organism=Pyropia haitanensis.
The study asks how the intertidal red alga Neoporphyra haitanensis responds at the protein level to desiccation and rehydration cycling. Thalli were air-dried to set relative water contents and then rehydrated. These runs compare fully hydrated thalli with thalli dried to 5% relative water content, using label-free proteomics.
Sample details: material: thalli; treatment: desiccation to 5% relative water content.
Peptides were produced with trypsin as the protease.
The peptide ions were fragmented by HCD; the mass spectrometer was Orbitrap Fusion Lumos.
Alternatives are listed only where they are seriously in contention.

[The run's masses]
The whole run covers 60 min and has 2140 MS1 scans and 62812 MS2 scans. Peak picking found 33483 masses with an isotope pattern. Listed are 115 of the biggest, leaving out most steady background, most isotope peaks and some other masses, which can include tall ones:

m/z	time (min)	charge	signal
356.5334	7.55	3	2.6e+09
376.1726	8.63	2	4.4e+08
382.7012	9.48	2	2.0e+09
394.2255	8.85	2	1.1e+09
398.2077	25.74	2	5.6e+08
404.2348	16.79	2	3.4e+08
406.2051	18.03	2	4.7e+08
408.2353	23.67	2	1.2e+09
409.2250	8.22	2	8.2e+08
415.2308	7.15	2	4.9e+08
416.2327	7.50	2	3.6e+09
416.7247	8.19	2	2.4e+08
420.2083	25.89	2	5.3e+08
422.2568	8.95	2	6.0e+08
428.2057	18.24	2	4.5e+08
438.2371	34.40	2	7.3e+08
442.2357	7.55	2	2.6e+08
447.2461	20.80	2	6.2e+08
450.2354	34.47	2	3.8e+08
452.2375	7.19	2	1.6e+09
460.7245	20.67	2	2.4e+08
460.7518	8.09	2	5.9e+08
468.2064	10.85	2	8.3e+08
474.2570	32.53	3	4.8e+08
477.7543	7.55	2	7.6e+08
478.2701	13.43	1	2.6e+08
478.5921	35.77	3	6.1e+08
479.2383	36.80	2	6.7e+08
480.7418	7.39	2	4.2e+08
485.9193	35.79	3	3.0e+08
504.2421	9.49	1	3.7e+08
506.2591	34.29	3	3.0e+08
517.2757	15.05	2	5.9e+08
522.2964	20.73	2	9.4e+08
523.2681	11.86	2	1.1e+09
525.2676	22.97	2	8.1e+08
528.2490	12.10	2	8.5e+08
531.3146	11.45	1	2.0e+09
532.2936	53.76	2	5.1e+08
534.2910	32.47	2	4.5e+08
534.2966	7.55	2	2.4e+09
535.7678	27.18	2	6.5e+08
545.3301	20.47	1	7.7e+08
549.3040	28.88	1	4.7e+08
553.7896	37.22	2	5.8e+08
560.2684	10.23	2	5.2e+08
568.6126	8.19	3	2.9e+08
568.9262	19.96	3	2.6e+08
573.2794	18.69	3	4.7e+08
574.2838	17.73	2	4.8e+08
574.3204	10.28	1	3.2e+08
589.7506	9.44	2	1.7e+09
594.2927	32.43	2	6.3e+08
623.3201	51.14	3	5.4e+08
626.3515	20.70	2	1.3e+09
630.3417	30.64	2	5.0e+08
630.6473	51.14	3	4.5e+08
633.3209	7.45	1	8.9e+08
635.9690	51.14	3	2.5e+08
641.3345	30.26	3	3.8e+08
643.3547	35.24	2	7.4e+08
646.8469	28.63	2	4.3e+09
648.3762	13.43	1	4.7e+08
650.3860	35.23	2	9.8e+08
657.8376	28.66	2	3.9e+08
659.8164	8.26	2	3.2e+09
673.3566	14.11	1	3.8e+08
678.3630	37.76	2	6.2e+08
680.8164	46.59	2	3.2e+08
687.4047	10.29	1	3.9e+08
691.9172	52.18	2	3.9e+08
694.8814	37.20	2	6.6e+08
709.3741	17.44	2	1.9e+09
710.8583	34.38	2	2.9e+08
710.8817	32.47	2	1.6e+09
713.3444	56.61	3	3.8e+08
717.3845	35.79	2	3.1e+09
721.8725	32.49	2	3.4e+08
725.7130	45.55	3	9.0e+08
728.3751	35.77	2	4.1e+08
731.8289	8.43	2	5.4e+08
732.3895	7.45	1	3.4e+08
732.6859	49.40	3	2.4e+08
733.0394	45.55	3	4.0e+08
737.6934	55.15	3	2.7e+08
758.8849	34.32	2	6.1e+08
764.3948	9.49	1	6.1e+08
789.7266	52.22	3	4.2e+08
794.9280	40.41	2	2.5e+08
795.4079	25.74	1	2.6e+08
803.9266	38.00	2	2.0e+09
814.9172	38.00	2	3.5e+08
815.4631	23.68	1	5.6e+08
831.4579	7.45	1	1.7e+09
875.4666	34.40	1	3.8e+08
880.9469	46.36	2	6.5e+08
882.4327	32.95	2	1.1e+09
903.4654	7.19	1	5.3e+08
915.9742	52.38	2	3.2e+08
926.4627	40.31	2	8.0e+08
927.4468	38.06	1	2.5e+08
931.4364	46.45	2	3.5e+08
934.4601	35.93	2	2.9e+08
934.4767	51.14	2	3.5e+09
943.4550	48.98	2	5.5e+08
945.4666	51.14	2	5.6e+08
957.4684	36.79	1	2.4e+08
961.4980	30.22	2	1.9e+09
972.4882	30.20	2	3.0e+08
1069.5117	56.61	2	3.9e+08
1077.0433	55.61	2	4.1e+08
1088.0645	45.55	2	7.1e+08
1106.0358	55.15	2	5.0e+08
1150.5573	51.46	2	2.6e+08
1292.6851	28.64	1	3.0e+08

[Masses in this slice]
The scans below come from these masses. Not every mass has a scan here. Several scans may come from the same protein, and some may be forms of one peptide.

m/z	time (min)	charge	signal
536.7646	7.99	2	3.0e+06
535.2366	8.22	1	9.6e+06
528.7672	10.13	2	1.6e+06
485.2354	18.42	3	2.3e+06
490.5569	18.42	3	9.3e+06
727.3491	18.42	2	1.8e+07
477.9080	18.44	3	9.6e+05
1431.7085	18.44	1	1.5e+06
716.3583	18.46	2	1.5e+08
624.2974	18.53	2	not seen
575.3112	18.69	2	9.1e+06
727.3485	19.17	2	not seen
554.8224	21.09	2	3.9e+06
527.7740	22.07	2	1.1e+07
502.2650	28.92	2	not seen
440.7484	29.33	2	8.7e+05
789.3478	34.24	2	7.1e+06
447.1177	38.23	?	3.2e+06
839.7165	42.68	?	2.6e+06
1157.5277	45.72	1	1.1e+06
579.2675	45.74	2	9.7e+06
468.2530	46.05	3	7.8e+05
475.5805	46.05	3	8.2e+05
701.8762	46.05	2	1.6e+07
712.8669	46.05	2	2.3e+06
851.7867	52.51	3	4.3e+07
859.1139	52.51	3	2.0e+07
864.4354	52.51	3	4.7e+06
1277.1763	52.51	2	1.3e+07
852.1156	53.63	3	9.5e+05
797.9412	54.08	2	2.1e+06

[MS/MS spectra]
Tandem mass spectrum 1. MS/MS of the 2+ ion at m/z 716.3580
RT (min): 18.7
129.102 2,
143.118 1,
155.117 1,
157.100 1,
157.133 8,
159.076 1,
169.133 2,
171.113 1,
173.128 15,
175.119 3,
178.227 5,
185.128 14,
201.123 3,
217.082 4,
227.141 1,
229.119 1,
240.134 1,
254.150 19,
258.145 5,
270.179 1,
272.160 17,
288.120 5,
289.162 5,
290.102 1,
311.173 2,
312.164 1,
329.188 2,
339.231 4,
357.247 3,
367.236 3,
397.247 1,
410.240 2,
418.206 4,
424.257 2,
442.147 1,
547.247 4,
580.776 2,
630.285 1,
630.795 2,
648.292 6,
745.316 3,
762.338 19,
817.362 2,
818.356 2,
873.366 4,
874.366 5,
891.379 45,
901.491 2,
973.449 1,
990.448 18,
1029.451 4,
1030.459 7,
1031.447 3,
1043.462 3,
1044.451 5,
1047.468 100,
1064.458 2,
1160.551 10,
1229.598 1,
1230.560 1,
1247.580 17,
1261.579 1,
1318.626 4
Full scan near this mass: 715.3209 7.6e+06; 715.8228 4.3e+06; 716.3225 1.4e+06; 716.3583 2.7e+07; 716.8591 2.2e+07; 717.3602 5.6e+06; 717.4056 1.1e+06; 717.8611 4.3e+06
First choice: LASIGVENTEENR (0.99)
Source protein: Uncharacterized protein (I4F81_004202, A0ACC3BV45, Pyropia yezoensis)
Fragment ions:
internal-IG-CO	143.118
a2	157.133
internal-AS	159.076
internal-IG	171.113
internal-SI-CO	173.128
y1	175.119
b2	185.128
internal-SI	201.123
internal-VE	229.119
internal-SIG-H2O	240.134
b3-H2O	254.150
internal-SIG	258.145
internal-IGV	270.179
b3	272.160
y2	289.162
b4-H2O	367.236
y3	418.206
b5-H2O	424.257
y4	547.247
y10^2+	580.776
y5-H2O	630.285
y5	648.292
y6-NH3	745.316
y6	762.338
y7-H2O	873.366
y7	891.379
y8	990.448
y9-H2O	1029.451
y9	1047.468
y10	1160.551
y11-NH3	1230.560
y11	1247.580
y12	1318.626

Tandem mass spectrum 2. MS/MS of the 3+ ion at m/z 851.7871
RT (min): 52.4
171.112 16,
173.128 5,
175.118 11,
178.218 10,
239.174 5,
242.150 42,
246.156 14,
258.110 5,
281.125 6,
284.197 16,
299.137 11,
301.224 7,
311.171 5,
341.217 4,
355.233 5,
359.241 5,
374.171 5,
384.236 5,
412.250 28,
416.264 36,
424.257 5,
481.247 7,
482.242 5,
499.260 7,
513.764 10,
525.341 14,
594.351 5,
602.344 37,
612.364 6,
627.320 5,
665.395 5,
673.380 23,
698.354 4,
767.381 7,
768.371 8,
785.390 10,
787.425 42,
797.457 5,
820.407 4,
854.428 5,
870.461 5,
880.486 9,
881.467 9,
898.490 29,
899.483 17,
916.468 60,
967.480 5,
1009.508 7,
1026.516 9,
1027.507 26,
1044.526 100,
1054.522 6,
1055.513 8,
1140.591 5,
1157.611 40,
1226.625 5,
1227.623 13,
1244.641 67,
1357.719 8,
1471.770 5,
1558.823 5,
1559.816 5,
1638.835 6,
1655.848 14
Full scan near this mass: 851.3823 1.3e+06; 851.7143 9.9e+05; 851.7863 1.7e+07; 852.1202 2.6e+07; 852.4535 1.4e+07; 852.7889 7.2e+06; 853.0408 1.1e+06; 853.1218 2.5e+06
First choice: AVLQITGNTPSNLSIQENAWGLAR (0.99)
Source protein: Uncharacterized protein (I4F81_004202, A0ACC3BV45, Pyropia yezoensis)
Fragment ions:
b2	171.112
y1	175.118
internal-LQ	242.150
y2	246.156
internal-QE	258.110
internal-PSN-H2O	281.125
b3	284.197
internal-PSN	299.137
internal-VLQ	341.217
internal-LQI	355.233
y3	359.241
internal-TGNT	374.171
b4	412.250
y4	416.264
y9-H2O^2+	513.764
b5	525.341
y5	602.344
b7-H2O	665.395
y6	673.380
y7	787.425
b8	797.457
b9-H2O	880.486
b9-NH3	881.467
b9	898.490
y8	916.468
y9-H2O	1026.516
y9-NH3	1027.507
y9	1044.526
y10-NH3	1140.591
y10	1157.611
y11-H2O	1226.625
y11-NH3	1227.623
y11	1244.641
y12	1357.719
y13	1471.770
y14	1558.823
y14 isotope	1559.816
y15-NH3	1638.835
y15	1655.848

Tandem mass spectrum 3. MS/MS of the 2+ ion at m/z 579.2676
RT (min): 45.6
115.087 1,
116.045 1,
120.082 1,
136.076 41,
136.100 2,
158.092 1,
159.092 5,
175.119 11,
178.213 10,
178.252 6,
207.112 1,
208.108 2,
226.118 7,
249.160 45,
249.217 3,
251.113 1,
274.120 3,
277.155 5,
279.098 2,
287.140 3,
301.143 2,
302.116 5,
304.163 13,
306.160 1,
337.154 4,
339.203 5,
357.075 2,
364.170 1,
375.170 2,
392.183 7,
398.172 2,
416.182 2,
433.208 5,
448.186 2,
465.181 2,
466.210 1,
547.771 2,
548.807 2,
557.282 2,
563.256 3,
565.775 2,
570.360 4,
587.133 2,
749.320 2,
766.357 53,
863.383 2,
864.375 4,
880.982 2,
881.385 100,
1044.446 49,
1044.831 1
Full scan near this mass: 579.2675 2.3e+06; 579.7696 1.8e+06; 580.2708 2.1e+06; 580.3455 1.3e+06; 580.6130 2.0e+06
First choice: IYDWFEER (0.99)
Source protein: Cytochrome b6 (petB, Q1XDE6, Pyropia yezoensis)
Fragment ions:
imm F	120.082
imm Y	136.076
y1-NH3	158.092
imm W	159.092
y1	175.119
a2	249.160
internal-DW-CO	274.120
b2	277.155
internal-YD	279.098
y2-NH3	287.140
internal-DW	302.116
y2	304.163
y5-NH3^2+	375.170
b3	392.183
y3-NH3	416.182
y3	433.208
internal-YDW	465.181
y4-NH3	563.256
y5-NH3	749.320
y5	766.357
y6-H2O	863.383
y6	881.385
y7	1044.446

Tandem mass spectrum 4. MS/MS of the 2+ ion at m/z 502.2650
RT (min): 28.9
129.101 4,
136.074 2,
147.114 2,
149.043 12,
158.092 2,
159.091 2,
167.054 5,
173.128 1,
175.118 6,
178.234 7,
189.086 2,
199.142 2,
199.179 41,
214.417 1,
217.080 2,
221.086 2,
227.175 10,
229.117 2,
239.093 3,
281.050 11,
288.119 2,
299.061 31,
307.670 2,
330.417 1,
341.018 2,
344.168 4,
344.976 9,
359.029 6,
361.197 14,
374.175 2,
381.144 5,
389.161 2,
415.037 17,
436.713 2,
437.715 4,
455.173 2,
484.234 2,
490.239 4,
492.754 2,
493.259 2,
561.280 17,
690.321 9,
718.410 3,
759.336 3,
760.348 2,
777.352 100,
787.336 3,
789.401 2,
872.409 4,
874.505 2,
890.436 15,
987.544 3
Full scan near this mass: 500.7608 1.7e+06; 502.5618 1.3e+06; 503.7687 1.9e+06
First choice: LLSEAEWR (0.99)
Source protein: Uncharacterized protein (I4F81_011538, A0ACC3CFM5, Pyropia yezoensis)
Fragment ions:
y1-NH3	158.092
imm W	159.091
y1	175.118
internal-SE-CO	189.086
a2	199.179
internal-SE	217.080
b2	227.175
internal-SEA	288.119
y2-NH3	344.168
y2	361.197
y7-H2O^2+	436.713
y3	490.239
prec-H2O^2+	493.259
y4	561.280
y5	690.321
y6-H2O	759.336
y6	777.352
y7	890.436

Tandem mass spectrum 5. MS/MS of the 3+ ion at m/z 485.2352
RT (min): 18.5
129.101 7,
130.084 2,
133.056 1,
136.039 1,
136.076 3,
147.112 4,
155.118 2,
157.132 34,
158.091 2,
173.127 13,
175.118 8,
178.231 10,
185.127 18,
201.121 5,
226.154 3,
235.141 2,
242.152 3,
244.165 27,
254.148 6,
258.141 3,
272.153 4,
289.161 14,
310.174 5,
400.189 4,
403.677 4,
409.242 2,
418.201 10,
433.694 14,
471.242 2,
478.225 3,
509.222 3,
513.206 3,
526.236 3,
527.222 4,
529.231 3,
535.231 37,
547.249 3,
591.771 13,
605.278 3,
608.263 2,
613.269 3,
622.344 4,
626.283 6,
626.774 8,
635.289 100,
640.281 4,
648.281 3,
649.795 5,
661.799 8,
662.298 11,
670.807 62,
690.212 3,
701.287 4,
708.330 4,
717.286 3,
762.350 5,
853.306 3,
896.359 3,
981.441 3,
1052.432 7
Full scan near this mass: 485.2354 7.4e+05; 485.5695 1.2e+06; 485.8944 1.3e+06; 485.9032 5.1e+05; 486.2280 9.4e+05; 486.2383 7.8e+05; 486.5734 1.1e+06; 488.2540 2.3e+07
Compared with scan 1, this peptide measures about 21.98 Da heavier. Shared peaks include that scan's b2, y1, y2, y3, y4 and y6. Moved by the same mass, divided by the ion's charge: scan 1's y10^2+ to 591.771.
First choice: LASIGVENTEENR with a sodium ion in place of a proton (+21.982 Da); the site is not settled (0.90)
Source protein: Uncharacterized protein (I4F81_004202, A0ACC3BV45, Pyropia yezoensis)
Fragment ions:
a2	157.132
y1-NH3	158.091
internal-SI-CO	173.127
y1	175.118
b2	185.127
internal-SI	201.121
a3	244.165
b3-H2O	254.148
y2	289.161
y3-H2O	400.189
y3	418.201
y4-H2O	529.231
y9^2+	535.231
y4	547.249
y10^2+	591.771
y11-H2O^2+	626.283
y11-NH3^2+	626.774
y11^2+	635.289
y12-H2O^2+	661.799
y12-NH3^2+	662.298
y12^2+	670.807
y6	762.350
y9-NH3	1052.432

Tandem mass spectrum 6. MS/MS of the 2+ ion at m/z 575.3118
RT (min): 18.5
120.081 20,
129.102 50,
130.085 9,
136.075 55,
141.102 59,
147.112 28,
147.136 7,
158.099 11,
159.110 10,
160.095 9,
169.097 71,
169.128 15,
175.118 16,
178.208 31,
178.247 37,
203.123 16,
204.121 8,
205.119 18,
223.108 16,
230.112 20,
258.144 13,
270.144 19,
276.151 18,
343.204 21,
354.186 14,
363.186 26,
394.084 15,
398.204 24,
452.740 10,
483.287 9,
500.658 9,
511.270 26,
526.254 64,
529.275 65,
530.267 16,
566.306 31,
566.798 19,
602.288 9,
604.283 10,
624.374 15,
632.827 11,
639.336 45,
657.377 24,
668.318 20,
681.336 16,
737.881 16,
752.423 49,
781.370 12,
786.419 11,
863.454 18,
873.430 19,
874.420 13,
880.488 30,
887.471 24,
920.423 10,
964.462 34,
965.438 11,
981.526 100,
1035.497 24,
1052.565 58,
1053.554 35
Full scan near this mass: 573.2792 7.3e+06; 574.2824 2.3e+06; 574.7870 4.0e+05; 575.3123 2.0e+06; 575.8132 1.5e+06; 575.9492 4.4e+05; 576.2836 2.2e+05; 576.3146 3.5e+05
First choice: PATQIIYSEK (0.99)
Source protein: Uncharacterized protein (I4F81_011538, A0ACC3CFM5, Pyropia yezoensis)
Fragment ions:
y1-H2O	129.102
y1-NH3	130.085
imm Y	136.075
a2	141.102
y1	147.112
b2	169.097
internal-TQ	230.112
y2-H2O	258.144
b3	270.144
y2	276.151
y3	363.186
b4	398.204
y4	526.254
prec-H2O^2+	566.306
prec-NH3^2+	566.798
b6	624.374
y5	639.336
y6	752.423
y7-NH3	863.454
y7	880.488
y8	981.526
y9	1052.565

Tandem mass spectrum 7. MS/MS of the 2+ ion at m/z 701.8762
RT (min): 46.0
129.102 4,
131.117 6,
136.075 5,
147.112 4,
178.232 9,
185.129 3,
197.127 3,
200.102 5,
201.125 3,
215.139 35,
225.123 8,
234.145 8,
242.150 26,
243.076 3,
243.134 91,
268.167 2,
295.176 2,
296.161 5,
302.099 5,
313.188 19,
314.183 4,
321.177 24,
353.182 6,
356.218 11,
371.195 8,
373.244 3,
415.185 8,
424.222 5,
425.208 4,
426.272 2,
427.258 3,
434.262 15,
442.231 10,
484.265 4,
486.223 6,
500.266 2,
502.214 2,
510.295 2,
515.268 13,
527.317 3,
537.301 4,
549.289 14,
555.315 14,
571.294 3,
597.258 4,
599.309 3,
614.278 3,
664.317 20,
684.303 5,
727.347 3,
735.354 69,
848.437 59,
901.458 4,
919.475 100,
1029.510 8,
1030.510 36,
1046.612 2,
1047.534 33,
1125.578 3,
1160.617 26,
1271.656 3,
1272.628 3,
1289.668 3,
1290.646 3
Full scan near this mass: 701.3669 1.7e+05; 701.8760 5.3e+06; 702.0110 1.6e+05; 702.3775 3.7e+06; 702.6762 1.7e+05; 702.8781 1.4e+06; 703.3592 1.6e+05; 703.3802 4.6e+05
First choice: LEIQAIADDISSK (0.99)
Source protein: Cytochrome b6 (petB, Q1XDE6, Pyropia yezoensis)
Fragment ions:
y1-H2O	129.102
y1	147.112
internal-AI	185.129
internal-QA	200.102
internal-IS	201.125
a2	215.139
b2-H2O	225.123
y2	234.145
internal-IQ	242.150
b2	243.134
internal-ADD	302.099
internal-IQA	313.188
y3	321.177
internal-EIQ-H2O	353.182
b3	356.218
internal-EIQ	371.195
internal-IADD	415.185
internal-IQAI	426.272
y4	434.262
internal-EIQA	442.231
y10-H2O^2+	515.268
a5	527.317
b5-H2O	537.301
y5	549.289
b5	555.315
y6	664.317
y7	735.354
y8	848.437
y9-H2O	901.458
y9	919.475
y10-NH3	1030.510
y10	1047.534
y11	1160.617
y12-H2O	1271.656
y12-NH3	1272.628
y12	1289.668

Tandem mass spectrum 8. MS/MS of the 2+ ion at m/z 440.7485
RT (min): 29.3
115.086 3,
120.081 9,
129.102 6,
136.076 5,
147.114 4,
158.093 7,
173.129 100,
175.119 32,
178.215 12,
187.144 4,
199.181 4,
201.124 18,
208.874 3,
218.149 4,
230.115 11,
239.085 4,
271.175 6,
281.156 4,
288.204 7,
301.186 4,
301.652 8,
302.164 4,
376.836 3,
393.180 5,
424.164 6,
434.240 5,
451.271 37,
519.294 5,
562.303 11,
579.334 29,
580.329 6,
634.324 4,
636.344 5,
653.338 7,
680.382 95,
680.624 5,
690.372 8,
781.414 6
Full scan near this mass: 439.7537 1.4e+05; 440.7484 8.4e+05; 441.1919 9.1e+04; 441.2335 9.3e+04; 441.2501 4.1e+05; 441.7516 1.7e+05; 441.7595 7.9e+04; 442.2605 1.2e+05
First choice: SLTQYLR (0.90)
Source protein: Carbamoyl phosphate synthase small chain (carA, M9PQV4, Pyropia haitanensis)
Fragment ions:
imm Y	136.076
y1-NH3	158.093
a2	173.129
y1	175.119
b2	201.124
internal-TQ	230.115
y2-NH3	271.175
y2	288.204
internal-TQY	393.180
y3-NH3	434.240
y3	451.271
y4-NH3	562.303
y4	579.334
y5	680.382

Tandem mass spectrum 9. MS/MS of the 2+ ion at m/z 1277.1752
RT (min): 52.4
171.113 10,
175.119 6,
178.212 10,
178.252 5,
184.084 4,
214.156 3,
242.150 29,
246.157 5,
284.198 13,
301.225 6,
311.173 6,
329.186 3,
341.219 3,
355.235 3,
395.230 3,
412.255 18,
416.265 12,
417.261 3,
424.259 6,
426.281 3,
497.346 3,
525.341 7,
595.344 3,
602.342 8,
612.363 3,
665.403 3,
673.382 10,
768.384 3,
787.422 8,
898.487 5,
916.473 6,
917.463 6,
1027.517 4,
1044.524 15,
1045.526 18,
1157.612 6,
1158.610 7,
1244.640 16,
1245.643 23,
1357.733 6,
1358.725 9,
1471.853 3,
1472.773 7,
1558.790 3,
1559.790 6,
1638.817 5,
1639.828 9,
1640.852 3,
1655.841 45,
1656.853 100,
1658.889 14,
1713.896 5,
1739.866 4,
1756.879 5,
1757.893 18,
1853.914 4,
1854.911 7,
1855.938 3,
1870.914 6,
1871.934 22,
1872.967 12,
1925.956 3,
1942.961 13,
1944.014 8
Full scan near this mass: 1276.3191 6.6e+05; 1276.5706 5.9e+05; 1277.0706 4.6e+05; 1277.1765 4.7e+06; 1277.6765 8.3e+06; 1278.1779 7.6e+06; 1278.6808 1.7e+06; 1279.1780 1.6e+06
The same neutral mass as scan 2, at another charge and at about the same time. The peaks in common include that scan's y7, y8, y9, y10, y11, y12, y14 and y15.
First choice: AVLQITGNTPSNLSIQENAWGLAR (0.99)
Source protein: Uncharacterized protein (I4F81_004202, A0ACC3BV45, Pyropia yezoensis)
Fragment ions:
b2	171.113
y1	175.119
internal-GLA	242.150
y2	246.157
b3	284.198
internal-VLQ	341.219
internal-LQI	355.235
b4-NH3	395.230
b4	412.255
y4	416.265
a5	497.346
b5	525.341
y5	602.342
b7-H2O	665.403
y6	673.382
y7	787.422
b9	898.487
y8	916.473
y9	1044.524
y9 isotope	1045.526
y10	1157.612
y10 isotope	1158.610
y11	1244.640
y11 isotope	1245.643
y12	1357.733
y12 isotope	1358.725
y14	1558.790
y15-NH3	1638.817
y15-NH3 isotope	1639.828
y15	1655.841
y16-NH3	1739.866
y16	1756.879
y17-NH3	1853.914
y17-NH3 isotope	1854.911
y17	1870.914

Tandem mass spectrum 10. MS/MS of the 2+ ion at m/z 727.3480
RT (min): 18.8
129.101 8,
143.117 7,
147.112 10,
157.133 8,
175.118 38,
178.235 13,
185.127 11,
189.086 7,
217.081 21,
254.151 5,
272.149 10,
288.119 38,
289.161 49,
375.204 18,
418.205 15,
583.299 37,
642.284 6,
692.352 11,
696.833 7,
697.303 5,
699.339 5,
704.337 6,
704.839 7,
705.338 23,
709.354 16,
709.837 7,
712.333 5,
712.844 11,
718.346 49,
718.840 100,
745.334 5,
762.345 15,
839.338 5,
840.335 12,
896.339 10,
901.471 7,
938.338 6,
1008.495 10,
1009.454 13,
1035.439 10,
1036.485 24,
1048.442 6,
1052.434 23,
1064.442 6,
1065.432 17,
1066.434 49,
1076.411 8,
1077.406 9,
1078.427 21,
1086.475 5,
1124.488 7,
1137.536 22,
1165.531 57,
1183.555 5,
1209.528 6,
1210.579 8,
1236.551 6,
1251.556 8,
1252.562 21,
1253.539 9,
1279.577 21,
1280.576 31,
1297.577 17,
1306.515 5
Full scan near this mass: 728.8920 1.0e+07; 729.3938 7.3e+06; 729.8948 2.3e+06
The same neutral mass and time as scan 5, whose b2, y2, y3 and y6 are here too. So this is probably the same peptide, though this scan can't settle it alone.
First choice: none found

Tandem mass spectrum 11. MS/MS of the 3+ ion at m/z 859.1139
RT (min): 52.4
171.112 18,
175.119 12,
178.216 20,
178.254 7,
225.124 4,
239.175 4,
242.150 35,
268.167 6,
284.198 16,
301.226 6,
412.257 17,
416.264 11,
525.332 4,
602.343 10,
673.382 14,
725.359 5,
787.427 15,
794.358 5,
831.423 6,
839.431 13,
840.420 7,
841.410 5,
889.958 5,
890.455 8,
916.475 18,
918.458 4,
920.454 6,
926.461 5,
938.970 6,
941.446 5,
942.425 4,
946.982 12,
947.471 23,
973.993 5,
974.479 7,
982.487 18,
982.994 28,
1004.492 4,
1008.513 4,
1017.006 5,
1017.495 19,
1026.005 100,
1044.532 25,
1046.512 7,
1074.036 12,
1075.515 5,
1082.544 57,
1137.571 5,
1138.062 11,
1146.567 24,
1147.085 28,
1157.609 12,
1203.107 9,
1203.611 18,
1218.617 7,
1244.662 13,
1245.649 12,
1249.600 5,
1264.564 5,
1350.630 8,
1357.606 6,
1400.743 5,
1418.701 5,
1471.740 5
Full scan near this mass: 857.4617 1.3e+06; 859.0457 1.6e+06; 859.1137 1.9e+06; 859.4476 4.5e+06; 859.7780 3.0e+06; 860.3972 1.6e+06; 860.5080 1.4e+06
First choice: unassigned

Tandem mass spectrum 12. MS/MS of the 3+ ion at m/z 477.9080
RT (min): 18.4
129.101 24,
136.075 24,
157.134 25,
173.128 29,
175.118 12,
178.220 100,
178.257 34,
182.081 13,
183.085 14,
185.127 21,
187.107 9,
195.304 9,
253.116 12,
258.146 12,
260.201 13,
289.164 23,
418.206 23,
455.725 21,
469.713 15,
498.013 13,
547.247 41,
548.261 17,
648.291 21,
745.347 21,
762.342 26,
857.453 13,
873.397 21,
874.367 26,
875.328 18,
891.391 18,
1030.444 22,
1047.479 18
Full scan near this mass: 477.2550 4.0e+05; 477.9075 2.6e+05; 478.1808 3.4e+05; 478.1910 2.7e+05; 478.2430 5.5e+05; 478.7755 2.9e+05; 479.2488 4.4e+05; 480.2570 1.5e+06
The same neutral mass as scan 1, in a different charge state and at about the same time. Recurring here: scan 1's y1, y2, y3, y4, y5, y6, y7 and y9.
First choice: LASIGVENTEENR (0.99)
Source protein: Uncharacterized protein (I4F81_004202, A0ACC3BV45, Pyropia yezoensis)
Fragment ions:
a2	157.134
y1	175.118
b2	185.127
internal-SIG	258.146
y2	289.164
y3	418.206
y4	547.247
y5	648.291
y6	762.342
y7-NH3	874.367
y7	891.391
y9-NH3	1030.444
y9	1047.479

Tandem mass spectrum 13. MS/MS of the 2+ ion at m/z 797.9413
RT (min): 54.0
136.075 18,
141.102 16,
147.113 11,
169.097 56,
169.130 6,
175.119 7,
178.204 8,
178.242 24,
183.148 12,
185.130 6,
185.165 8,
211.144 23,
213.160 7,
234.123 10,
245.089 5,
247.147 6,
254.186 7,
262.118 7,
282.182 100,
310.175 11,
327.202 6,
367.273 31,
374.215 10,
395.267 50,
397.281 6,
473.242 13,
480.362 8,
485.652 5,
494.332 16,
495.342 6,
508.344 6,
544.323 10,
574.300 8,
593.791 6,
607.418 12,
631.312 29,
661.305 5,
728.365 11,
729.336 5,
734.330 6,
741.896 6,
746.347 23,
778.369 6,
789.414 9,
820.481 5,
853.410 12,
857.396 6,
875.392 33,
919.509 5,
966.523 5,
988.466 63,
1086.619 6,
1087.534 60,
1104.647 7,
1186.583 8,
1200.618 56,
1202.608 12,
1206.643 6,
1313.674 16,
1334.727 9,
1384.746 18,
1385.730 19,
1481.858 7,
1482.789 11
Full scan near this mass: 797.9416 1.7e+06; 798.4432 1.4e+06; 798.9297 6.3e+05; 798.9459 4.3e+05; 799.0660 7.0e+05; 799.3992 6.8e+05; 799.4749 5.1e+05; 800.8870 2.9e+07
First choice: IPAILVLEDGTYYK (0.99)
Source protein: Carbamoyl phosphate synthase small chain (carA, M9PQV4, Pyropia haitanensis)
Fragment ions:
imm Y	136.075
internal-PA-CO	141.102
y1	147.113
internal-PA	169.097
a2	183.148
internal-AI	185.130
internal-LV-CO	185.165
b2	211.144
internal-LV	213.160
a3	254.186
b3	282.182
y2	310.175
a4	367.273
b4	395.267
internal-AILV	397.281
y3	473.242
internal-PAILV	494.332
b5	508.344
b6	607.418
y5	631.312
y6	746.347
prec-NH3^2+	789.414
y7	875.392
y8	988.466
y9	1087.534
b11-H2O	1104.647
y10	1200.618
y12	1384.746

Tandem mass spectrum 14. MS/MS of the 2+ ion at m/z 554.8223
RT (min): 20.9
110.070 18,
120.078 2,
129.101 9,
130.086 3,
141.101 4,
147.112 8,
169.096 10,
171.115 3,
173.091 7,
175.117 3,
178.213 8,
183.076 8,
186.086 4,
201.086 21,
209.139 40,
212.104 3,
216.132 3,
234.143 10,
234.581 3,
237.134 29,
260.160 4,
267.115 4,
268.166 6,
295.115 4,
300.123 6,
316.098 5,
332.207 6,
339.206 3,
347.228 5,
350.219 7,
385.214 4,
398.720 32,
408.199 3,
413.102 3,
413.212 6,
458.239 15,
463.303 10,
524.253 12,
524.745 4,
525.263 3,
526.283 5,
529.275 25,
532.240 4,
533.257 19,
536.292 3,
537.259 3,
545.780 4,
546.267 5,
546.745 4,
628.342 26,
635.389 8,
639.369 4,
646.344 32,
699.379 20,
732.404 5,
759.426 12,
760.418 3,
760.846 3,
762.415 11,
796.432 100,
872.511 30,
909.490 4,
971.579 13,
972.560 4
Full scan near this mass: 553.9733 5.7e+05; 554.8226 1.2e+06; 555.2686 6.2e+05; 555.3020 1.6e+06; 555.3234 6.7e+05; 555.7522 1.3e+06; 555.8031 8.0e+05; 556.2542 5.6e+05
First choice: HVILPSDISK (0.99)
Source protein: Uncharacterized protein (I4F81_011538, A0ACC3CFM5, Pyropia yezoensis)
Fragment ions:
imm H	110.070
y1-H2O	129.101
y1-NH3	130.086
y1	147.112
a2	209.139
y2-H2O	216.132
y2	234.143
b2	237.134
b3-H2O	332.207
y3	347.228
b3	350.219
b4	463.303
y6	646.344
y7	759.426
b7	762.415
y8	872.511
y9	971.579

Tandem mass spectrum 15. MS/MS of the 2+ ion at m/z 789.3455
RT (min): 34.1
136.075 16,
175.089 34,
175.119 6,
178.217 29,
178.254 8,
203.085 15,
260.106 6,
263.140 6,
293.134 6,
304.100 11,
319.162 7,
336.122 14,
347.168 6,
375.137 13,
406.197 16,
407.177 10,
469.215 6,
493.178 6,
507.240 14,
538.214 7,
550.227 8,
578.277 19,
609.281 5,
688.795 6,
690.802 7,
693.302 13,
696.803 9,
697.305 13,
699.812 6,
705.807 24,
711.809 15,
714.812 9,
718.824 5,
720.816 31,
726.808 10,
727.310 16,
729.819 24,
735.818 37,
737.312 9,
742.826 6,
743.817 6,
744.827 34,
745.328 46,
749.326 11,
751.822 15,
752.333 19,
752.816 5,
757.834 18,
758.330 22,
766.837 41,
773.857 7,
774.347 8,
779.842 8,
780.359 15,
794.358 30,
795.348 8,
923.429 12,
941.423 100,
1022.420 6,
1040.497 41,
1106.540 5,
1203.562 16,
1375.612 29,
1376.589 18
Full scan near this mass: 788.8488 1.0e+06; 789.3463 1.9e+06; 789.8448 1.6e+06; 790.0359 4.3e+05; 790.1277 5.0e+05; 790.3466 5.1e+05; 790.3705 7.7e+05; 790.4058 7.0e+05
First choice: AMGDYVFTDATSGDK (0.99)
Source protein: Uncharacterized protein (I4F81_012801, A0ACC3CK76, Pyropia yezoensis)
Fragment ions:
imm Y	136.075
a2	175.089
b2	203.085
b3	260.106
internal-YV	263.140
internal-MGD	304.100
y3	319.162
internal-GDY	336.122
b4	375.137
y4	406.197
y5	507.240
y6	578.277
y7	693.302
y14-H2O^2+	744.827
y14-H2O^2+ isotope	745.328
y8	794.358
y9-H2O	923.429
y9	941.423
y10	1040.497
y11	1203.562
y13	1375.612

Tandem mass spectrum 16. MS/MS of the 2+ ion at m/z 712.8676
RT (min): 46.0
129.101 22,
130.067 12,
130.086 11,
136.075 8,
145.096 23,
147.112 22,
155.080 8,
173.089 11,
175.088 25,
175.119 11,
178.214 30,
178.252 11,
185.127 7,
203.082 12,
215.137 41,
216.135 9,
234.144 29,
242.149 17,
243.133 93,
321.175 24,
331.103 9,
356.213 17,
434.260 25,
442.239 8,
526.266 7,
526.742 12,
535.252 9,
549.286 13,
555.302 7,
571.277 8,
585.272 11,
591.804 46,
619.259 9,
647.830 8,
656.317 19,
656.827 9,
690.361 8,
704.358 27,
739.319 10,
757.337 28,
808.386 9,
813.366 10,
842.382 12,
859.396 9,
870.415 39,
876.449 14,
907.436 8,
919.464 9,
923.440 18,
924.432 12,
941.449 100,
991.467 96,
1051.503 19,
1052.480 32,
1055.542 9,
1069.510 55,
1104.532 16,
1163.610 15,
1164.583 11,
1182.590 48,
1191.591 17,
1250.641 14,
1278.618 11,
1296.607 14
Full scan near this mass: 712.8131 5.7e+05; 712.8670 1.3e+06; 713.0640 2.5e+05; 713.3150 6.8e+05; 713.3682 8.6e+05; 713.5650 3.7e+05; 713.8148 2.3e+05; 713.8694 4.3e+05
Against scan 7, this peptide measures about 21.98 Da heavier. Shared peaks include that scan's b2, b3, y1, y2, y3, y4 and y5. Moved by the same mass: scan 7's y7 to 757.337, y8 to 870.415, y9 to 941.449, y10 to 1069.510, y11 to 1182.590.
First choice: LEIQAIADDISSK, carrying a sodium ion in place of a proton (+21.982 Da) at an undetermined site (0.90)
Source protein: Cytochrome b6 (petB, Q1XDE6, Pyropia yezoensis)
Fragment ions:
y1-H2O	129.101
y1-NH3	130.086
y1	147.112
internal-AI	185.127
a2	215.137
y2-H2O	216.135
y2	234.144
internal-IQ	242.149
b2	243.133
y3	321.175
b3	356.213
y4	434.260
y10-NH3^2+	526.742
y10^2+	535.252
y5	549.286
y11^2+	591.804
y12^2+	656.317
prec-NH3^2+	704.358
y7-H2O	739.319
y7	757.337
y8	870.415
b8	876.449
y9-H2O	923.440
y9-NH3	924.432
y9	941.449
b9	991.467
y10-H2O	1051.503
y10-NH3	1052.480
y10	1069.510
y11-H2O	1164.583
y11	1182.590
b11	1191.591
b12	1278.618

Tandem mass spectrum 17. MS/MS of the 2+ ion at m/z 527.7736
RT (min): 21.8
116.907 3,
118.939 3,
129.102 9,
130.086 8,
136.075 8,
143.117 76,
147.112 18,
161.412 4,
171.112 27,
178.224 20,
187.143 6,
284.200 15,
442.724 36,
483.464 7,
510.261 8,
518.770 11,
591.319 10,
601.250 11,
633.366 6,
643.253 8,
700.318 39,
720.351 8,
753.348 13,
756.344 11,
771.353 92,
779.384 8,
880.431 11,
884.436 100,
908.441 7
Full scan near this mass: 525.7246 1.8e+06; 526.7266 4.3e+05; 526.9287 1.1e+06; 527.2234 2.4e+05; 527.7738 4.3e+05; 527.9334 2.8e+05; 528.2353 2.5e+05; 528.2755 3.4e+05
First choice: GILAVDESTK, carrying a sodium ion in place of a proton (+21.982 Da) at an undetermined site (0.90)
Source protein: Uncharacterized protein (I4F81_004202, A0ACC3BV45, Pyropia yezoensis)
Fragment ions:
y1-H2O	129.102
y1-NH3	130.086
a2	143.117
y1	147.112
b2	171.112
b3	284.200
y8^2+	442.724
prec-H2O^2+	518.770
b6	591.319
y5	601.250
y6	700.318
b7	720.351
y7-H2O	753.348
y7	771.353
y8	884.436
b9	908.441

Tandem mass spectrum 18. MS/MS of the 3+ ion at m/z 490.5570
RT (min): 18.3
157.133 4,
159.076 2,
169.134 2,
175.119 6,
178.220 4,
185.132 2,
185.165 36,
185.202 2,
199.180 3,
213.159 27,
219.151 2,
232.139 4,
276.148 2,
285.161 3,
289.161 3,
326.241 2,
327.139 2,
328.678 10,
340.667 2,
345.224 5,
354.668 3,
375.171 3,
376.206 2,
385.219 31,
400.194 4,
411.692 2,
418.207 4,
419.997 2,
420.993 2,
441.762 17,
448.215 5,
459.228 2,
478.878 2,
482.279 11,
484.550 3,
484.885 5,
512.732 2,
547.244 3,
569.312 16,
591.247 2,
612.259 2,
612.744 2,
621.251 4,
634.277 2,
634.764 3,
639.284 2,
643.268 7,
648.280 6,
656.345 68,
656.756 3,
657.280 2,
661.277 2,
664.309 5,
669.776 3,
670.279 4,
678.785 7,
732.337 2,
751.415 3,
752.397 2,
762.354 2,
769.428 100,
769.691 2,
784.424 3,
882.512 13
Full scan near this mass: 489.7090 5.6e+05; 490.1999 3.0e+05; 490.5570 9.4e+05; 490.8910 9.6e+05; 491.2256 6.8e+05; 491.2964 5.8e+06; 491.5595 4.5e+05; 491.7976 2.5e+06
First choice: LASIGVENTEENR plus a calcium ion in place of two protons (+37.947 Da), site not determined (0.40) / none of these (0.60)
Source protein: Uncharacterized protein (I4F81_004202, A0ACC3BV45, Pyropia yezoensis), if the peptide is right
Fragment ions:
a2	157.133
y1	175.119
y2	289.161
y3-H2O	400.194
y3	418.207
prec-H2O^3+	484.550
prec-NH3^3+	484.885
y4	547.244
y11^2+	643.268
y12-H2O^2+	669.776
y12-NH3^2+	670.279
y12^2+	678.785

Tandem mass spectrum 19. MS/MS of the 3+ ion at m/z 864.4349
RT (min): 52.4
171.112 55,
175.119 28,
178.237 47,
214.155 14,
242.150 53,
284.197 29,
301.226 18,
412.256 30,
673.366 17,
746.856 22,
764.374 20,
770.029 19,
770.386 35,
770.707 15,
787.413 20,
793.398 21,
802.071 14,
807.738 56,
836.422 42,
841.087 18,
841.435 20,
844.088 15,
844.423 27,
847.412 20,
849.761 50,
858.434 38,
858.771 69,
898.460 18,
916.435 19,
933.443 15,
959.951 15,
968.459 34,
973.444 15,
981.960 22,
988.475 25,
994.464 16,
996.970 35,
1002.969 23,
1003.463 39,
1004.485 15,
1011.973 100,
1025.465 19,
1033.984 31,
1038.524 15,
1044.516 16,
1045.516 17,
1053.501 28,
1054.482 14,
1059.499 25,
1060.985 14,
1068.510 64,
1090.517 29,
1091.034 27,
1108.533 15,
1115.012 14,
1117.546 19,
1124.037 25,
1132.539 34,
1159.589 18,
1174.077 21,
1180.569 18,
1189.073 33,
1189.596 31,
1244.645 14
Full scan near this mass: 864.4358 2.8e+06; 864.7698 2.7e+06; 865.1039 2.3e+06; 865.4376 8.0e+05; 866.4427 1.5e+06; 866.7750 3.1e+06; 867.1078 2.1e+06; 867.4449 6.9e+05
First choice: not identified

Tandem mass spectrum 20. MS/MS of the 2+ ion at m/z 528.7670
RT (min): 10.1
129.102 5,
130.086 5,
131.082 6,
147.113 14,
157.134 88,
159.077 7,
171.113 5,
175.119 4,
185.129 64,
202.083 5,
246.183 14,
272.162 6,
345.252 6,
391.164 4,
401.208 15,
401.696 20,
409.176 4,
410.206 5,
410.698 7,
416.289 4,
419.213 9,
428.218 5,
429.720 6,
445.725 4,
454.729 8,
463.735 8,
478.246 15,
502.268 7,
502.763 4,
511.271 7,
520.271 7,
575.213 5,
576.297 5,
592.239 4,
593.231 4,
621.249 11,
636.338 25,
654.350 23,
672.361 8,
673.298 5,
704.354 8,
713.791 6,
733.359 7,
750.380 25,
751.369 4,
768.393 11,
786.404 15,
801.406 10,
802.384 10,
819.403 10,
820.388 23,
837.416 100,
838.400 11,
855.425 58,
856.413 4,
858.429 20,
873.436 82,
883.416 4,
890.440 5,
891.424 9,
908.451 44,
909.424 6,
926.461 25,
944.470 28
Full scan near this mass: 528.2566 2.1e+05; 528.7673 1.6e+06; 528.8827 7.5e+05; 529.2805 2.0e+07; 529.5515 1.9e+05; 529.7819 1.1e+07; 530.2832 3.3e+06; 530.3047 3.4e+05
First choice: TPGPGAQAAMR (0.90)
Source protein: Uncharacterized protein (I4F81_004152, A0ACC3BUG7, Pyropia yezoensis)
Fragment ions:
a2	171.113
y1	175.119
y8^2+	401.208
b5	410.206
y9^2+	429.720
y10^2+	478.246
y5	576.297
y7	704.354
b9-H2O	733.359
b9	751.369
y8	801.406
y9	858.429

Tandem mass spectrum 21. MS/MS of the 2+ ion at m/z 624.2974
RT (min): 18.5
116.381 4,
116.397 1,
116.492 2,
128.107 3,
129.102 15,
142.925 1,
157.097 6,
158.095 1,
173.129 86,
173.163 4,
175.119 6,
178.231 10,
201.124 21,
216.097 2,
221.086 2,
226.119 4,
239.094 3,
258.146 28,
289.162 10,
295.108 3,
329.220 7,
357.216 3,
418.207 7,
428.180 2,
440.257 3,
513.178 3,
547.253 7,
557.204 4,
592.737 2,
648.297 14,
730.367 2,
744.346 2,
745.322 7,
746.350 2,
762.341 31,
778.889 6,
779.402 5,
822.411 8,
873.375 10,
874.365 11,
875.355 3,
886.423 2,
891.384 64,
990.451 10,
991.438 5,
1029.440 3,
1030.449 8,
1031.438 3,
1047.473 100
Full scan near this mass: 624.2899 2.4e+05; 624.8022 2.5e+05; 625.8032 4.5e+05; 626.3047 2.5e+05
Compared with scan 1, the neutral mass is about 184.12 Da lighter. Shared peaks include that scan's y2, y3, y4, y5, y6, y7, y8 and y9.
First choice: SIGVENTEENR (0.99)
Source protein: Uncharacterized protein (I4F81_004202, A0ACC3BV45, Pyropia yezoensis)
Fragment ions:
internal-GV-CO	129.102
internal-GV	157.097
y1-NH3	158.095
a2	173.129
y1	175.119
b2	201.124
internal-NT	216.097
b3	258.146
y2	289.162
a4	329.220
b4	357.216
y3	418.207
y4	547.253
y5	648.297
y6-NH3	745.322
y6	762.341
y7-H2O	873.375
y7-NH3	874.365
y7	891.384
y8	990.451
y9-NH3	1030.449
y9	1047.473

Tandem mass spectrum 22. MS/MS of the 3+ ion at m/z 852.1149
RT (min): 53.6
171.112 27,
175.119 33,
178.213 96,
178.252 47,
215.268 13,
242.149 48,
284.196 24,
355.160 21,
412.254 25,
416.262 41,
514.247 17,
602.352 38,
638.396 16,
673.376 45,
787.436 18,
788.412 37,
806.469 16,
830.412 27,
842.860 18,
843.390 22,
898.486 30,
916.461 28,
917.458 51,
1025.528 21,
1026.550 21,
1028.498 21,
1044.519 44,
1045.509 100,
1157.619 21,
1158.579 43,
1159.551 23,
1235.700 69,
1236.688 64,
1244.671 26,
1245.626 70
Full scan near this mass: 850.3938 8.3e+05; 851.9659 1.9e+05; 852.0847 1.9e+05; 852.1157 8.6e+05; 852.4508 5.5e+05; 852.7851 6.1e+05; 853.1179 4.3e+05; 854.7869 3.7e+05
Relative to scan 2, this peptide measures about 0.98 Da heavier. Recurring here: scan 2's b2, b3, b4, b9, y1, y4, y5 and y6. Shifted by that mass: that scan's y7 to 788.412, y8 to 917.458, y9 to 1045.509, y10 to 1158.579, y11 to 1245.626.
First choice: AVLQITGNTPSNLSIQEN(deam)AWGLAR (0.98)
Source protein: Uncharacterized protein (I4F81_004202, A0ACC3BV45, Pyropia yezoensis)
Fragment ions:
b2	171.112
y1	175.119
internal-LQ	242.149
b3	284.196
b4	412.254
y4	416.262
y9-H2O^2+	514.247
y5	602.352
y6	673.376
y7	788.412
b9	898.486
y8	917.458
y9-NH3	1028.498
y9	1045.509
y10	1158.579
y11	1245.626

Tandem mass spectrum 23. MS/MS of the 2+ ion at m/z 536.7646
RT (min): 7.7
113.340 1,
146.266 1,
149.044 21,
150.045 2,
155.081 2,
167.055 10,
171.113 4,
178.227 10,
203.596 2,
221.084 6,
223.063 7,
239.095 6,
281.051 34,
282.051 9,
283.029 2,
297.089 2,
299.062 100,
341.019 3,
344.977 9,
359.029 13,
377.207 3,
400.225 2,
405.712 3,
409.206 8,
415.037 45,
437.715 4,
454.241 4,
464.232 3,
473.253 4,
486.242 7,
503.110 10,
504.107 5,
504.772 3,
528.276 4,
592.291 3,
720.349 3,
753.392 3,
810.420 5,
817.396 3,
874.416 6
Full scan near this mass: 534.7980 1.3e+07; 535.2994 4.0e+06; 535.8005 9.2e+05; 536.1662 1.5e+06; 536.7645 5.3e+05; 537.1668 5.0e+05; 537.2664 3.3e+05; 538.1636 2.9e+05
Against scan 20, the neutral mass is about 16.00 Da heavier. Moved by the same mass, divided by the ion's charge: scan 20's y5 to 592.291, y7 to 720.349, y8 to 817.396, y8^2+ to 409.206, y9 to 874.416.
First choice: TPGPGAQAAM(ox)R (0.90)
Source protein: Uncharacterized protein (I4F81_004152, A0ACC3BUG7, Pyropia yezoensis)
Fragment ions:
a2	171.113
y8-CH4SO^2+	377.207
y8^2+	409.206
y9^2+	437.715
y10-CH4SO^2+	454.241
y4	464.232
y10^2+	486.242
y5	592.291
y7	720.349
y9-CH4SO	810.420
y8	817.396
y9	874.416

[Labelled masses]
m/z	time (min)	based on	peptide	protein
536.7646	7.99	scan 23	TPGPGAQAAM(ox)R	Uncharacterized protein (A0ACC3BUG7)
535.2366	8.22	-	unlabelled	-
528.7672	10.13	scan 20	TPGPGAQAAMR	Uncharacterized protein (A0ACC3BUG7)
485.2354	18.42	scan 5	LASIGVENTEENR, carrying a sodium ion in place of a proton (+21.982 Da) at an undetermined site	Uncharacterized protein (A0ACC3BV45)
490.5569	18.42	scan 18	LASIGVENTEENR plus a calcium ion in place of two protons (+37.947 Da), site not determined (only a guess)	Uncharacterized protein (A0ACC3BV45), if the peptide is right
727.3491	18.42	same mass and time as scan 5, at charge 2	LASIGVENTEENR and a sodium ion in place of a proton (+21.982 Da), position not fixed by the fragments	Uncharacterized protein (A0ACC3BV45)
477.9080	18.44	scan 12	LASIGVENTEENR	Uncharacterized protein (A0ACC3BV45)
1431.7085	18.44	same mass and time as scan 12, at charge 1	LASIGVENTEENR	Uncharacterized protein (A0ACC3BV45)
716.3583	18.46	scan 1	LASIGVENTEENR	Uncharacterized protein (A0ACC3BV45)
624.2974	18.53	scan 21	SIGVENTEENR	Uncharacterized protein (A0ACC3BV45)
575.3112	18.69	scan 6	PATQIIYSEK	Uncharacterized protein (A0ACC3CFM5)
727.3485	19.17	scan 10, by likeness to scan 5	LASIGVENTEENR plus a sodium ion in place of a proton (+21.982 Da), site not determined	Uncharacterized protein (A0ACC3BV45)
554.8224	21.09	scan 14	HVILPSDISK	Uncharacterized protein (A0ACC3CFM5)
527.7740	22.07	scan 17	GILAVDESTK and a sodium ion in place of a proton (+21.982 Da), position not fixed by the fragments	Uncharacterized protein (A0ACC3BV45)
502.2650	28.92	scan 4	LLSEAEWR	Uncharacterized protein (A0ACC3CFM5)
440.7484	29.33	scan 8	SLTQYLR	carA
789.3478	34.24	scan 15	AMGDYVFTDATSGDK	Uncharacterized protein (A0ACC3CK76)
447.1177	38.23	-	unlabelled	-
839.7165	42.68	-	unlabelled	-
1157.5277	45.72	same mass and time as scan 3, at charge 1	IYDWFEER	petB
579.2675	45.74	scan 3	IYDWFEER	petB
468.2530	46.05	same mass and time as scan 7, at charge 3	LEIQAIADDISSK	petB
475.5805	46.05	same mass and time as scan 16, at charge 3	LEIQAIADDISSK and a sodium ion in place of a proton (+21.982 Da), position not fixed by the fragments	petB
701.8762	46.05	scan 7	LEIQAIADDISSK	petB
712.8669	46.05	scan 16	LEIQAIADDISSK and a sodium ion in place of a proton (+21.982 Da), position not fixed by the fragments	petB
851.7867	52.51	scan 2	AVLQITGNTPSNLSIQENAWGLAR	Uncharacterized protein (A0ACC3BV45)
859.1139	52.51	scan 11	unlabelled	-
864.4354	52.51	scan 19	unlabelled	-
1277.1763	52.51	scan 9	AVLQITGNTPSNLSIQENAWGLAR	Uncharacterized protein (A0ACC3BV45)
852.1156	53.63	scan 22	AVLQITGNTPSNLSIQEN(deam)AWGLAR	Uncharacterized protein (A0ACC3BV45)
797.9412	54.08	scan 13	IPAILVLEDGTYYK	carA

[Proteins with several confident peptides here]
- Scans 1, 2, 5, 9, 12, 17, 21 and 22: 4 peptides of Uncharacterized protein (I4F81_004202, A0ACC3BV45, Pyropia yezoensis). These scans cover residues 79-88, 94-106 and 200-223 of its 413 residues. Scan 18 may belong here too.
- Scans 3, 7 and 16: 2 peptides of Cytochrome b6 (petB, Q1XDE6, Pyropia yezoensis). These scans cover residues 4-24 of its 215 residues.
- Scans 4, 6 and 14: 3 peptides of Uncharacterized protein (I4F81_011538, A0ACC3CFM5, Pyropia yezoensis). These scans cover residues 2-11, 21-30 and 37-44 of its 77 residues.
- Scans 8 and 13: 2 peptides of Carbamoyl phosphate synthase small chain (carA, M9PQV4, Pyropia haitanensis). These scans cover residues 5-18 and 121-127 of its 384 residues.